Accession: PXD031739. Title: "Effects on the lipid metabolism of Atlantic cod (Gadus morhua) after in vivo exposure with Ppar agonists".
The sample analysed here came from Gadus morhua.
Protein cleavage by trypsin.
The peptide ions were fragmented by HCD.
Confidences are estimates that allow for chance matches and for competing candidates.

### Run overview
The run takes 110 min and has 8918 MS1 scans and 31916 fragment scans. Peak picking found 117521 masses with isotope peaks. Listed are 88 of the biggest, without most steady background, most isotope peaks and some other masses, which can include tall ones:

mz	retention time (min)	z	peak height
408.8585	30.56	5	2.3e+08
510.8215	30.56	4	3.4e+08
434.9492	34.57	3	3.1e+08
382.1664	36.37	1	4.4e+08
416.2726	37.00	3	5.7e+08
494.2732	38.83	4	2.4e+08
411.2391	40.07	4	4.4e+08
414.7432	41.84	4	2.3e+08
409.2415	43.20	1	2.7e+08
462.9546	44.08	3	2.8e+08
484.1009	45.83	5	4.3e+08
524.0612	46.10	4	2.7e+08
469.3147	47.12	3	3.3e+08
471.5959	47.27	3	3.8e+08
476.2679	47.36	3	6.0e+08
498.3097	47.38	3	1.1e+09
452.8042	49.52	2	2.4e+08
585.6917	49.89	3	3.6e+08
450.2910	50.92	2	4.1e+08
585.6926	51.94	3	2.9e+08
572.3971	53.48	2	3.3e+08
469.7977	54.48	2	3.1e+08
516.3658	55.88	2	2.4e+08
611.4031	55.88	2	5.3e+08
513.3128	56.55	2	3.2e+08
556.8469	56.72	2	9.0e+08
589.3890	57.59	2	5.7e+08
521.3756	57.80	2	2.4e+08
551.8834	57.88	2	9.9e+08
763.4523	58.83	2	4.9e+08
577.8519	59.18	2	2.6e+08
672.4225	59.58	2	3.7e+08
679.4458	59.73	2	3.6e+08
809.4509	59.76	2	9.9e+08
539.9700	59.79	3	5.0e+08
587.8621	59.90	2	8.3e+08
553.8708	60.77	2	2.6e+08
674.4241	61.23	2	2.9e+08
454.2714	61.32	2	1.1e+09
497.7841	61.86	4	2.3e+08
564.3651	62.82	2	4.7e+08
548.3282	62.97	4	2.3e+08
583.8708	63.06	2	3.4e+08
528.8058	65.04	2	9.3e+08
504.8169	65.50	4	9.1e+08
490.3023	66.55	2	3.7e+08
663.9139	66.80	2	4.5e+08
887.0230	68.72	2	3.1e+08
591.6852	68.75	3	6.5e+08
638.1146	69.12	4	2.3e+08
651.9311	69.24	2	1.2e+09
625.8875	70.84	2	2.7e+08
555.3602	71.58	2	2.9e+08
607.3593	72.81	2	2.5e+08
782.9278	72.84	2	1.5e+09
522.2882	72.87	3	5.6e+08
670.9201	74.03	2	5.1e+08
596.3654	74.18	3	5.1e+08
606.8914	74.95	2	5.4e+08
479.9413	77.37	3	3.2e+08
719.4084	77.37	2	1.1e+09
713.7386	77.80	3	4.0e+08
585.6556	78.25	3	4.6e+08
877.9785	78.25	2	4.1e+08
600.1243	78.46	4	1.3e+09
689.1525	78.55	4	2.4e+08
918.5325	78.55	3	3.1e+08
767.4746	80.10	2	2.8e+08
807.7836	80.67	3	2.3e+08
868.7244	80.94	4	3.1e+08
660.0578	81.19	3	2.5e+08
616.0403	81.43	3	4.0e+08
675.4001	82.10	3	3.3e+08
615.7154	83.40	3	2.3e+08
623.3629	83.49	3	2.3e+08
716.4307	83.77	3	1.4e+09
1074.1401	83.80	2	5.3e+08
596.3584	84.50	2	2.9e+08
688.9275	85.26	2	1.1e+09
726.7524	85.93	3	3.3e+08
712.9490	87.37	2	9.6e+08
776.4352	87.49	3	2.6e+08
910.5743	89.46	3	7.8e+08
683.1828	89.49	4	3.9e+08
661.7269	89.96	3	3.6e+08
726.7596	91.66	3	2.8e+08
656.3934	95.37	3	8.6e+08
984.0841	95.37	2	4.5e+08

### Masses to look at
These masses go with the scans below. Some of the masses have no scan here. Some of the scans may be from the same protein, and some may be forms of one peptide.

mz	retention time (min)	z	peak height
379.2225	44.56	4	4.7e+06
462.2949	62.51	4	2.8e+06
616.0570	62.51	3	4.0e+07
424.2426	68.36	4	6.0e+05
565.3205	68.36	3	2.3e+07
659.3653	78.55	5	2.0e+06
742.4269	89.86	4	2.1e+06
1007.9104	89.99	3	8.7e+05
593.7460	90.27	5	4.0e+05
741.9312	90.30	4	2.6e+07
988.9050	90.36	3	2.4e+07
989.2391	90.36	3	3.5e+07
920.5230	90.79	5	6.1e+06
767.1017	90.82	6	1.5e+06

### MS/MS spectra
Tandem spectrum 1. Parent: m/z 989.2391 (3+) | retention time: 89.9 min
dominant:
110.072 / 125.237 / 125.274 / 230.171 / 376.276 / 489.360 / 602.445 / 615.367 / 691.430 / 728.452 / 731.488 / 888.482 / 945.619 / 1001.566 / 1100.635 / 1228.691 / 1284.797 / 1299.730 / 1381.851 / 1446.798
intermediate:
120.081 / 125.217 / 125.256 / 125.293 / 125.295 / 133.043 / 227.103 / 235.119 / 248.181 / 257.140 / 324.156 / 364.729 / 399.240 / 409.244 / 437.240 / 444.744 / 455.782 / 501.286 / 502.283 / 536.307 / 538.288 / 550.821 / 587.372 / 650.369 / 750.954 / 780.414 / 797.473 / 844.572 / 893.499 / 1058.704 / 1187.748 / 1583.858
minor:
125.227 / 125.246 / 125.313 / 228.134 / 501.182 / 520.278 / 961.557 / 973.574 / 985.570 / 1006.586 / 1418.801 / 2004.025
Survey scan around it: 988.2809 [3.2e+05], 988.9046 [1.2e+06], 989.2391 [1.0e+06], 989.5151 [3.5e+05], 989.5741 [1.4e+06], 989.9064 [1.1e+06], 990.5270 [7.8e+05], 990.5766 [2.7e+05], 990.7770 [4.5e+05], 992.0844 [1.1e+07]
Likeliest peptide: (tmt)-GNTLIC(cam)LVQAFHPPEITIELLK(tmt) picked at isotope +1 99%
Labelled peaks: imm. H = 110.072 | y10 = 1381.851 | y10^2+ = 691.430 | b5 = 728.452 | b7 = 1001.566 | y1 = 376.276 | cleaved tag = 230.171 | b6 = 888.482 | b8 = 1100.635 | b4 = 615.367 | b10 = 1299.730 | y3 = 602.445 | y4 = 731.488 | y6 = 945.619 | y2 = 489.360 | b11 = 1446.798 | y9 = 1284.797 | b9 = 1228.691 | internal-PPEI = 437.240 | internal-PPE = 324.156 | y5 = 844.572 | imm. F = 120.081 | b3 = 502.283 | internal-PE = 227.103 | y7 = 1058.704 | imm. C(cam) = 133.043 | internal-HP = 235.119 | a4 = 587.372 | y8 = 1187.748 | b12 = 1583.858 | internal-PPEIT = 538.288 | y11-18^2+ = 750.954 | y15-18^2+ = 973.574 | internal-VQ = 228.134 | a11 = 1418.801

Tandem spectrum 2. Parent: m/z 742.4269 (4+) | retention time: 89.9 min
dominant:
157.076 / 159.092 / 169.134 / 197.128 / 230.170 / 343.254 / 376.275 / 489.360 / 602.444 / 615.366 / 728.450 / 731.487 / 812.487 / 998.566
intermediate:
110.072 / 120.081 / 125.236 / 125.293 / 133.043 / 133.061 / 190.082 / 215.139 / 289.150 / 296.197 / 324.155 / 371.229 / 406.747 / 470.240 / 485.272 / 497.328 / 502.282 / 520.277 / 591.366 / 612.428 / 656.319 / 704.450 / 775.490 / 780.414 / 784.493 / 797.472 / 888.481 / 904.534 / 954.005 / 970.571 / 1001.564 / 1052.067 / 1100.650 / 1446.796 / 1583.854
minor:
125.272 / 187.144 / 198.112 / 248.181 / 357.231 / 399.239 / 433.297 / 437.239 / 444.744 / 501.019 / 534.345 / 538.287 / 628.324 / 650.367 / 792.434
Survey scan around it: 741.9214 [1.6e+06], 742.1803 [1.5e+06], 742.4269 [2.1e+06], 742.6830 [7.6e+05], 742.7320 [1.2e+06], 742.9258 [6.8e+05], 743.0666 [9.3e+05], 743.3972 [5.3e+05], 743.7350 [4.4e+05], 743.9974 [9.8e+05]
Likeliest peptide: (tmt)-GNTLIC(cam)LVQAFHPPEITIELLK(tmt) picked at isotope +2 90%
Labelled peaks: y1 = 376.275 | y2 = 489.360 | b4 = 615.366 | y3 = 602.444 | y4 = 731.487 | b5 = 728.450 | cleaved tag = 230.170 | b6 = 888.481 | b17-18^2+ = 1052.067 | b3 = 502.282 | b7 = 1001.564 | imm. F = 120.081 | b15^2+ = 954.005 | imm. C(cam) = 133.043 | imm. H = 110.072 | b12 = 1583.854 | b11 = 1446.796 | internal-PPE = 324.155 | internal-PPEI = 437.239 | internal-PPEIT = 538.287 | b12^2+ = 792.434

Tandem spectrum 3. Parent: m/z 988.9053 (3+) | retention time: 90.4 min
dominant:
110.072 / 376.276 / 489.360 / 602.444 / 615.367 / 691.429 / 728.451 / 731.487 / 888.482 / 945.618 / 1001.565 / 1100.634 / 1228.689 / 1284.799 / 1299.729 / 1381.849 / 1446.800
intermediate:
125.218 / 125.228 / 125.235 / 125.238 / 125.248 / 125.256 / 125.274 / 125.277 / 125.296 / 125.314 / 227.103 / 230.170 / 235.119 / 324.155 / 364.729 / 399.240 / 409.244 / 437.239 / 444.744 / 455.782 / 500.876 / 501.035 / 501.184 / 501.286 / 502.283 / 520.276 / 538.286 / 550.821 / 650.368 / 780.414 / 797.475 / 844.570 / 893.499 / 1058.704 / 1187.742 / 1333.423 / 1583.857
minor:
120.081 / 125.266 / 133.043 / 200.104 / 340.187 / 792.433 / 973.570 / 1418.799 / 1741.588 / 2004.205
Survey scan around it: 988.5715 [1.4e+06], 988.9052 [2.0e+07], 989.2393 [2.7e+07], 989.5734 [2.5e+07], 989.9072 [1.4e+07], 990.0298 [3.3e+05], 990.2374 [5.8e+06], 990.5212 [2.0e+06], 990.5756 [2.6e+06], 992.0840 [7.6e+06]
Likeliest peptide: (tmt)-GNTLIC(cam)LVQAFHPPEITIELLK(tmt) 99%
Labelled peaks: y10 = 1381.849 | imm. H = 110.072 | y10^2+ = 691.429 | b5 = 728.451 | b7 = 1001.565 | b6 = 888.482 | b8 = 1100.634 | y4 = 731.487 | b10 = 1299.729 | b4 = 615.367 | y1 = 376.276 | b11 = 1446.800 | y6 = 945.618 | b9 = 1228.689 | y3 = 602.444 | y9 = 1284.799 | y2 = 489.360 | cleaved tag = 230.170 | internal-PPEI = 437.239 | y5 = 844.570 | internal-PPE = 324.155 | b3 = 502.283 | internal-PE = 227.103 | internal-PPEIT = 538.286 | y8 = 1187.742 | internal-HP = 235.119 | b12 = 1583.857 | y7 = 1058.704 | imm. C(cam) = 133.043 | a11 = 1418.799 | b12^2+ = 792.433 | imm. F = 120.081 | y15-18^2+ = 973.570 | internal-QA = 200.104 | internal-PEI = 340.187

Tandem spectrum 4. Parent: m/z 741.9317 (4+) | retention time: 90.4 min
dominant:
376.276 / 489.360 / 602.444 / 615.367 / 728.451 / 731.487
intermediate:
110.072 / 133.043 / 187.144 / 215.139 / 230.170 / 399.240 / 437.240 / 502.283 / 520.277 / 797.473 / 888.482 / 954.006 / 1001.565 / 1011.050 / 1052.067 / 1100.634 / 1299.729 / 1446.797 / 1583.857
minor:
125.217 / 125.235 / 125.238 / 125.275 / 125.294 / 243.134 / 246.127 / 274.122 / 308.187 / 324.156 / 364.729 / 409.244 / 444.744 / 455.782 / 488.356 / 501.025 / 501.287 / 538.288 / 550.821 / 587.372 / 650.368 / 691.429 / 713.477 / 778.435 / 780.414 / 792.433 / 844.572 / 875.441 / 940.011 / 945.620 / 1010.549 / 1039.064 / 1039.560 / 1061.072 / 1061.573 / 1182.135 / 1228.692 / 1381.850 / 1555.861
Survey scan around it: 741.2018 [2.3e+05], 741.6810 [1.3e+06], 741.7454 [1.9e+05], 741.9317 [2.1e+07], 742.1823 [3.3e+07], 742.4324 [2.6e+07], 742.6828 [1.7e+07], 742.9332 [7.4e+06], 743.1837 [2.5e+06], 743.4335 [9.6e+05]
Same neutral mass as scan 3, at another charge and at about the same time. Recurring here: that scan's y1, y2, y3, y4, y5, y6, y10 and y10^2+.
Likeliest peptide: (tmt)-GNTLIC(cam)LVQAFHPPEITIELLK(tmt) 99%
Labelled peaks: y1 = 376.276 | y2 = 489.360 | y3 = 602.444 | b4 = 615.367 | b5 = 728.451 | y4 = 731.487 | b6 = 888.482 | b17-18^2+ = 1052.067 | b3 = 502.283 | b7 = 1001.565 | b15^2+ = 954.006 | cleaved tag = 230.170 | b12 = 1583.857 | internal-TL = 215.139 | b8 = 1100.634 | b11 = 1446.797 | imm. H = 110.072 | b10 = 1299.729 | imm. C(cam) = 133.043 | internal-TL-28 = 187.144 | internal-PPEI = 437.240 | b16^2+ 13C = 1011.050 | y10 = 1381.850 | b17^2+ 13C = 1061.573 | internal-PPE = 324.156 | b12^2+ = 792.433 | y4-18 = 713.477 | internal-EI = 243.134 | b16^2+ = 1010.549 | b9 = 1228.692 | y10^2+ = 691.429 | internal-PPEIT = 538.288 | b19^2+ = 1182.135 | y5 = 844.572 | b17^2+ = 1061.072 | internal-IC(cam) = 274.122 | a4 = 587.372 | internal-IC(cam)-28 = 246.127 | a12 = 1555.861 | y6 = 945.620

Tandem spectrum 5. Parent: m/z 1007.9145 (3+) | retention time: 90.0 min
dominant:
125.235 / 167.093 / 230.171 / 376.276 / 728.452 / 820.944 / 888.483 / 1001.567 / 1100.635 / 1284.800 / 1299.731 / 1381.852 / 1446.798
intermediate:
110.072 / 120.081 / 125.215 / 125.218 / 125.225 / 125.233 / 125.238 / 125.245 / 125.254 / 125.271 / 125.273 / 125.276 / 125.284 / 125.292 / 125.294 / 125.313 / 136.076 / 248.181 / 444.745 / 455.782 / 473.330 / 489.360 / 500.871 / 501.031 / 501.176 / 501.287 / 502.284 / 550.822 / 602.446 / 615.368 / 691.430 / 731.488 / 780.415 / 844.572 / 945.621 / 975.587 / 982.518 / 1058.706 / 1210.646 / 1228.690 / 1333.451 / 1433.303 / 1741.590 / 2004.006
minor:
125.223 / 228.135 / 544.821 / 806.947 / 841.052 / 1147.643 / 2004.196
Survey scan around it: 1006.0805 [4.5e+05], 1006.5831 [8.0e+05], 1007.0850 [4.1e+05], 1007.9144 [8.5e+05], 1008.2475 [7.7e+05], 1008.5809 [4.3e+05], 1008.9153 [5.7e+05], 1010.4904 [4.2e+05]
Against scan 4, the neutral mass is about 57.02 Da heavier. The peaks in common include scan 4's y1, y2, y3, y4, y5, y6, y10 and y10^2+. Moved by the same mass, divided by the ion's charge: that scan's b12^2+ to 820.944, b15^2+ to 982.518, b19^2+ to 1210.646.
Likeliest peptide: (tmt)-GNTLIC(cam)LVQAFH(cam)PPEITIELLK(tmt) 90%
Labelled peaks: y10 = 1381.852 | cleaved tag = 230.171 | b5 = 728.452 | y1 = 376.276 | b12^2+ = 820.944 | b6 = 888.483 | b7 = 1001.567 | b10 = 1299.731 | b8 = 1100.635 | b11 = 1446.798 | y9 = 1284.800 | b4 = 615.368 | y10^2+ = 691.430 | imm. F = 120.081 | y6 = 945.621 | y3 = 602.446 | b9 = 1228.690 | b3 = 502.284 | y4 = 731.488 | y2 = 489.360 | b19^2+ = 1210.646 | y7 = 1058.706 | imm. H = 110.072 | y5 = 844.572 | b15^2+ = 982.518 | internal-VQ = 228.135 | y17^2+ = 1147.643

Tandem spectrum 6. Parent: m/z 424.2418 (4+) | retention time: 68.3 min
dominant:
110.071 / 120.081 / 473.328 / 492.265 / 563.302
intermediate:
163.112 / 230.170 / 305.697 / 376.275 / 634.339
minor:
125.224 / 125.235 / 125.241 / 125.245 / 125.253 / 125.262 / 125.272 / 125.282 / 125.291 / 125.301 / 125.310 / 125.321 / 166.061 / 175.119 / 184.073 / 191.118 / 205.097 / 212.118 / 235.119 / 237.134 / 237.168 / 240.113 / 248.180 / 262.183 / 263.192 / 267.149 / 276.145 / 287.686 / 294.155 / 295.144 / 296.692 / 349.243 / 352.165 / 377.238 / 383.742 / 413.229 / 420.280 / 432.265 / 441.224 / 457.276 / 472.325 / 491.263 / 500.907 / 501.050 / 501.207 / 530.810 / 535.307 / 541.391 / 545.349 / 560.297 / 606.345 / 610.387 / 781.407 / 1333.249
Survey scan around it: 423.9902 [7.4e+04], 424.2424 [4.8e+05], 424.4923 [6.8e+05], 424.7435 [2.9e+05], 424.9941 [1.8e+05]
Likeliest peptide: (tmt)-FDAAFFGVHPK(tmt) 99%
Labelled peaks: y2 = 473.328 | imm. F = 120.081 | b2 = 492.265 | b3 = 563.302 | imm. H = 110.071 | b4 = 634.339 | cleaved tag = 230.170 | y1 = 376.275 | y3^2+ = 305.697 | a3 = 535.307 | a4 = 606.345 | y6^2+ = 457.276 | b1 = 377.238 | internal-FF-28 = 267.149 | internal-GVH = 294.155 | y2^2+ = 237.168 | internal-FFG = 352.165 | y3 = 610.387 | y5^2+ = 383.742 | internal-FGVH = 441.224 | internal-FF = 295.144 | a1 = 349.243 | internal-FG = 205.097 | b5 = 781.407 | internal-HP = 235.119 | internal-VH = 237.134 | y7^2+ = 530.810

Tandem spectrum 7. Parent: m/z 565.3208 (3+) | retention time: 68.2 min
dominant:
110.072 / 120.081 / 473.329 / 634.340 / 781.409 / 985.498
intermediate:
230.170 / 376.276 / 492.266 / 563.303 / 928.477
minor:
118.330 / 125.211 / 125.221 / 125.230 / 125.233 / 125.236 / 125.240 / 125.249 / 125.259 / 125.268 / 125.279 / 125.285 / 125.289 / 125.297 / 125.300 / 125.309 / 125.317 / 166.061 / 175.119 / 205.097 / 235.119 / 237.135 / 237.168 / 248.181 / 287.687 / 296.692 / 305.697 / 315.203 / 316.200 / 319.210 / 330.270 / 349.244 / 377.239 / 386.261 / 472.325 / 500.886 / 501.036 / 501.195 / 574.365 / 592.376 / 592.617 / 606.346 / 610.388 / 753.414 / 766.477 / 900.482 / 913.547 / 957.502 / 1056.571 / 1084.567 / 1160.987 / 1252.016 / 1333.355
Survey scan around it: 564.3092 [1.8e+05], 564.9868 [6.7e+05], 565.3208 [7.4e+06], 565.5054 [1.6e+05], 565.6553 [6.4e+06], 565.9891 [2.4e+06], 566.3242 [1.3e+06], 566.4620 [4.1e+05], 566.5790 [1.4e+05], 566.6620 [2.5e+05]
Same neutral mass as scan 6, in a different charge state and at about the same time. Recurring here: that scan's b3, b4, b5, y1, y2, y2^2+, y3 and y3^2+.
Likeliest peptide: (tmt)-FDAAFFGVHPK(tmt) 99%
Labelled peaks: y2 = 473.329 | imm. H = 110.072 | b7 = 985.498 | imm. F = 120.081 | b4 = 634.340 | b5 = 781.409 | y1 = 376.276 | cleaved tag = 230.170 | b2 = 492.266 | b3 = 563.303 | b6 = 928.477 | b8 = 1084.567 | a5 = 753.414 | a8 = 1056.571 | y3^2+ = 305.697 | y3 = 610.388 | a4 = 606.346 | y2^2+ = 237.168 | b1 = 377.239 | y5 = 766.477 | internal-HP = 235.119 | a6 = 900.482 | y3-18 = 592.376 | y6 = 913.547 | a1 = 349.244 | internal-VH = 237.135 | a7 = 957.502 | internal-FG = 205.097

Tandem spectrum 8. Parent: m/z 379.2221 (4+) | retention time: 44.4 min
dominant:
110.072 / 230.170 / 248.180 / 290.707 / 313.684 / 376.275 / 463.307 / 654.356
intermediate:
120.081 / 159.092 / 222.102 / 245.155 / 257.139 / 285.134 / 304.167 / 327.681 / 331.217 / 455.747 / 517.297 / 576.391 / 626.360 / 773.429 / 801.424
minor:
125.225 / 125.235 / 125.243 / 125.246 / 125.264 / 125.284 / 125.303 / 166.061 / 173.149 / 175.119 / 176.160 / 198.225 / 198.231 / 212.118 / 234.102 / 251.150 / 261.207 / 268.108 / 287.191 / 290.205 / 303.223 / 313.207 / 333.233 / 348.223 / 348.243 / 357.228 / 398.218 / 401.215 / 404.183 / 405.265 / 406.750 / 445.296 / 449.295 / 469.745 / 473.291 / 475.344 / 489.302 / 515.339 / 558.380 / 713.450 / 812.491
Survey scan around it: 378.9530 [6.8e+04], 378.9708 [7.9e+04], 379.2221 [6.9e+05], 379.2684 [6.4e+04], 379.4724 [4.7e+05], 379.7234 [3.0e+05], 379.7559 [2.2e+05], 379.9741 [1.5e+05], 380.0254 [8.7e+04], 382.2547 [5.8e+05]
Likeliest peptide: (tmt)-TWHFHLSK(tmt) 99%
Labelled peaks: imm. H = 110.072 | y2 = 463.307 | y1 = 376.275 | cleaved tag = 230.170 | b3 = 654.356 | b4 = 801.424 | internal-HF = 285.134 | b1 = 331.217 | y3 = 576.391 | internal-HF-28 = 257.139 | imm. F = 120.081 | imm. W = 159.092 | b2 = 517.297 | b3^2+ = 327.681 | a4 = 773.429 | a3 = 626.360 | a1 = 303.223 | a2 = 489.302 | y4 = 713.450 | y2-18 = 445.296 | internal-HL = 251.150 | y4^2+ = 357.228 | y3-18 = 558.380 | b5^2+ = 469.745 | y4-18^2+ = 348.223 | internal-FHL = 398.218 | b4^2+ = 401.215

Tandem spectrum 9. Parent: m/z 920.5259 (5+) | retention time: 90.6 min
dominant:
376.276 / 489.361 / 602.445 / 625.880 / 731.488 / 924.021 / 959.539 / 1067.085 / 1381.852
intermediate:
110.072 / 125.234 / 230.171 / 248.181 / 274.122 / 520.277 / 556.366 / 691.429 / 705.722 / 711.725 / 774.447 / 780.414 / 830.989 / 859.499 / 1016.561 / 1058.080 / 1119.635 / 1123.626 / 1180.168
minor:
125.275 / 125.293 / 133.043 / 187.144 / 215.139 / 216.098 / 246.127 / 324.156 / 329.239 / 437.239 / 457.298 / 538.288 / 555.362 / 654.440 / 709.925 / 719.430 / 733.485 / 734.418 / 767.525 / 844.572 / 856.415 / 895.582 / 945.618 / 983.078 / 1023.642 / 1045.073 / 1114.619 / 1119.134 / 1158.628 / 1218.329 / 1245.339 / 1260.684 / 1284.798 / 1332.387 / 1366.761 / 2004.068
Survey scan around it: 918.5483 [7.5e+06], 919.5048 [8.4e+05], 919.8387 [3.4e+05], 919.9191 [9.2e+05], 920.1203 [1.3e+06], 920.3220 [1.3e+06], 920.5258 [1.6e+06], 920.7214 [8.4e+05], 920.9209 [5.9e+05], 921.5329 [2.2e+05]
Likeliest peptide: (tmt)-VQVYSSK(tmt)PAELGEANTLIC(cam)LVQAFHPPEITIELLK(tmt) picked at isotope +3 98%
Labelled peaks: y1 = 376.276 | y2 = 489.361 | b7^2+ = 625.880 | y4 = 731.488 | y3 = 602.445 | y10 = 1381.852 | b13^2+ = 924.021 | b16^2+ = 1067.085 | b14^2+ = 959.539 | b10^2+ = 774.447 | b15^2+ = 1016.561 | cleaved tag = 230.171 | b17^2+ = 1123.626 | b16-18^2+ = 1058.080 | b11^2+ = 830.989 | y10^2+ = 691.429 | b18^2+ = 1180.168 | b12^2+ = 859.499 | y17^2+ 13C = 1119.635 | b3 = 556.366 | internal-IC(cam) = 274.122 | imm. H = 110.072 | internal-TL = 215.139 | b2 = 457.298 | b17-18^2+ = 1114.619 | internal-TL-28 = 187.144 | b1 = 329.239 | y17^2+ = 1119.134 | internal-PPEI = 437.239 | b9^2+ = 709.925 | y5 = 844.572 | internal-IC(cam)-28 = 246.127 | y22-17^2+ = 1366.761 | y6 = 945.618 | b4 = 719.430 | y9 = 1284.798 | internal-PPEIT = 538.288 | imm. C(cam) = 133.043 | internal-NT = 216.098 | internal-PPE = 324.156

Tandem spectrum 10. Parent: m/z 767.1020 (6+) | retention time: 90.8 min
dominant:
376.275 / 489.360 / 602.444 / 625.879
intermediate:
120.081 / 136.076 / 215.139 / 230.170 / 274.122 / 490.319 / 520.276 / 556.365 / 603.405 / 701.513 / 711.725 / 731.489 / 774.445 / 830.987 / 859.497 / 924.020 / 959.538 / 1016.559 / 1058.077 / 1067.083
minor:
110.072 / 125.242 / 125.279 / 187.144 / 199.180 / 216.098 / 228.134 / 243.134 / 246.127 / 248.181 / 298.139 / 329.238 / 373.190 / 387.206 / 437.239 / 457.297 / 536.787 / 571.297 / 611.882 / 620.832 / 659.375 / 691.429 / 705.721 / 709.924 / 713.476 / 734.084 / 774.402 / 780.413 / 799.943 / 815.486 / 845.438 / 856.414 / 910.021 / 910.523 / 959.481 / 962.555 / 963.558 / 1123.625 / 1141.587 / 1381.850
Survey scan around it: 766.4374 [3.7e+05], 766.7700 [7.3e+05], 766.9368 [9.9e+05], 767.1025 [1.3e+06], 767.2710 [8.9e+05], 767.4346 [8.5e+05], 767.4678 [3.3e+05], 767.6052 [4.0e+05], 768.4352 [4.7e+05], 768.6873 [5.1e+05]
Likeliest peptide: (tmt)-VQVYSSK(tmt)PAELGEANTLIC(cam)LVQAFHPPEITIELLK(tmt) picked at isotope +2 95%
Labelled peaks: y1 = 376.275 | y2 = 489.360 | y3 = 602.444 | b7^2+ = 625.879 | b13^2+ = 924.020 | b10^2+ = 774.445 | cleaved tag = 230.170 | y4 = 731.489 | b14^2+ = 959.538 | b12^2+ = 859.497 | imm. F = 120.081 | b11^2+ = 830.987 | b15^2+ = 1016.559 | b3 = 556.365 | internal-IC(cam) = 274.122 | b16^2+ = 1067.083 | imm. Y = 136.076 | b16-18^2+ = 1058.077 | internal-TL = 215.139 | b2 = 457.297 | internal-TL-28 = 187.144 | internal-IC(cam)-28 = 246.127 | y10 = 1381.850 | b17^2+ = 1123.625 | b9^2+ = 709.924 | internal-PAE = 298.139 | internal-EL = 243.134 | internal-NT = 216.098 | internal-LIC(cam) = 387.206 | y10^2+ = 691.429 | imm. H = 110.072 | b1 = 329.238 | y4-18 = 713.476 | internal-PPEI = 437.239 | internal-C(cam)LV = 373.190 | internal-QV = 228.134

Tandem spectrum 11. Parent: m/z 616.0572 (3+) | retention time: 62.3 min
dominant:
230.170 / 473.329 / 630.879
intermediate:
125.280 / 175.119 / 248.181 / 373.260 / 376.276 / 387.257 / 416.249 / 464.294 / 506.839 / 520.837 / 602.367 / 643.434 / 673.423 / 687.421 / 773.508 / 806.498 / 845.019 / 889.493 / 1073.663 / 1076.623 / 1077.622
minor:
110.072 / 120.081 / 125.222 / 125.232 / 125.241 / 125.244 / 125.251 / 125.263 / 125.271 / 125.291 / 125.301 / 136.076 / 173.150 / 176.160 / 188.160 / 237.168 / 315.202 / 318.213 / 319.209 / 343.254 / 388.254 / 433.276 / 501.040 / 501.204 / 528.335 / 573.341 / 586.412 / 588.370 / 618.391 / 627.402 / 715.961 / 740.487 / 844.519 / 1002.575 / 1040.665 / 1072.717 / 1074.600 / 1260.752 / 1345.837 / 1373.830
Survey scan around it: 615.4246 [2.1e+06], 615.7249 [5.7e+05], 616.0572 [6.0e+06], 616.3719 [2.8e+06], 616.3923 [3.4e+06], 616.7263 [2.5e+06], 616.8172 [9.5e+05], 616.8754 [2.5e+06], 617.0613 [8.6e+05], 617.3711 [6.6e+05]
Likeliest peptide: (tmt)-WK(tmt)PGLYGLPK(tmt) 99%
Labelled peaks: y2 = 473.329 | cleaved tag = 230.170 | b7^2+ = 630.879 | y1 = 376.276 | y8 = 1073.663 | y4 = 643.434 | b5^2+ = 520.837 | b2^2+ = 387.257 | b1 = 416.249 | b6^2+ = 602.367 | b2 = 773.508 | y5 = 806.498 | b8^2+ = 687.421 | b4^2+ = 464.294 | y9^2+ = 715.961 | b7 = 1260.752 | y3 = 586.412 | b8 = 1373.830 | imm. Y = 136.076 | a1 = 388.254 | b5 = 1040.665 | y2^2+ = 237.168 | a8 = 1345.837
Probably co-isolated: (tmt)-IGQVIMSVR, charge 2, m/z 616.37; its peaks: y1 = 175.119 | b3 = 528.335 | b4 = 627.402 | b5 = 740.487 | y8 = 889.493

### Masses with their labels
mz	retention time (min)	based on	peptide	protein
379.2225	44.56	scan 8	(tmt)-TWHFHLSK(tmt)	Beta-2-microglobulin (A0A8C5CNY3)
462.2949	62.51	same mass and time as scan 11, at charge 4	(tmt)-WK(tmt)PGLYGLPK(tmt)	Fatty acid synthase (A0A8C5A6L5)
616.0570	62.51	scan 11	(tmt)-WK(tmt)PGLYGLPK(tmt)	Fatty acid synthase (A0A8C5A6L5)
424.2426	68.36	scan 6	(tmt)-FDAAFFGVHPK(tmt)	Fatty acid synthase (A0A8C5A6L5)
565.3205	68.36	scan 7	(tmt)-FDAAFFGVHPK(tmt)	Fatty acid synthase (A0A8C5A6L5)
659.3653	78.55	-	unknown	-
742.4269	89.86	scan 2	(tmt)-GNTLIC(cam)LVQAFHPPEITIELLK(tmt) picked at isotope +2	a variant or close relative of Beta-2-microglobulin (A0A8C5CNY3)
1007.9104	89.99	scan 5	(tmt)-GNTLIC(cam)LVQAFH(cam)PPEITIELLK(tmt)	a variant or close relative of Beta-2-microglobulin (A0A8C5CNY3)
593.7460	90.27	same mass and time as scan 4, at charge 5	(tmt)-GNTLIC(cam)LVQAFHPPEITIELLK(tmt)	a variant or close relative of Beta-2-microglobulin (A0A8C5CNY3)
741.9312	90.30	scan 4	(tmt)-GNTLIC(cam)LVQAFHPPEITIELLK(tmt)	a variant or close relative of Beta-2-microglobulin (A0A8C5CNY3)
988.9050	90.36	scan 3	(tmt)-GNTLIC(cam)LVQAFHPPEITIELLK(tmt)	a variant or close relative of Beta-2-microglobulin (A0A8C5CNY3)
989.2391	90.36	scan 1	(tmt)-GNTLIC(cam)LVQAFHPPEITIELLK(tmt) picked at isotope +1	a variant or close relative of Beta-2-microglobulin (A0A8C5CNY3)
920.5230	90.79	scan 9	(tmt)-VQVYSSK(tmt)PAELGEANTLIC(cam)LVQAFHPPEITIELLK(tmt) picked at isotope +3	Beta-2-microglobulin (A0A8C5CNY3)
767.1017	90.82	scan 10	(tmt)-VQVYSSK(tmt)PAELGEANTLIC(cam)LVQAFHPPEITIELLK(tmt) picked at isotope +2	Beta-2-microglobulin (A0A8C5CNY3)

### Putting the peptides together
- Scans 1, 2, 3, 4, 5, 8, 9 and 10: 3 peptides of Beta-2-microglobulin (LOC115528770, A0A8C5CNY3) or of its close relatives.
- Scans 6, 7 and 11: 2 peptides of Fatty acid synthase (A0A8C5A6L5). These scans cover residues 40-49 and 60-70 of its 2532 residues.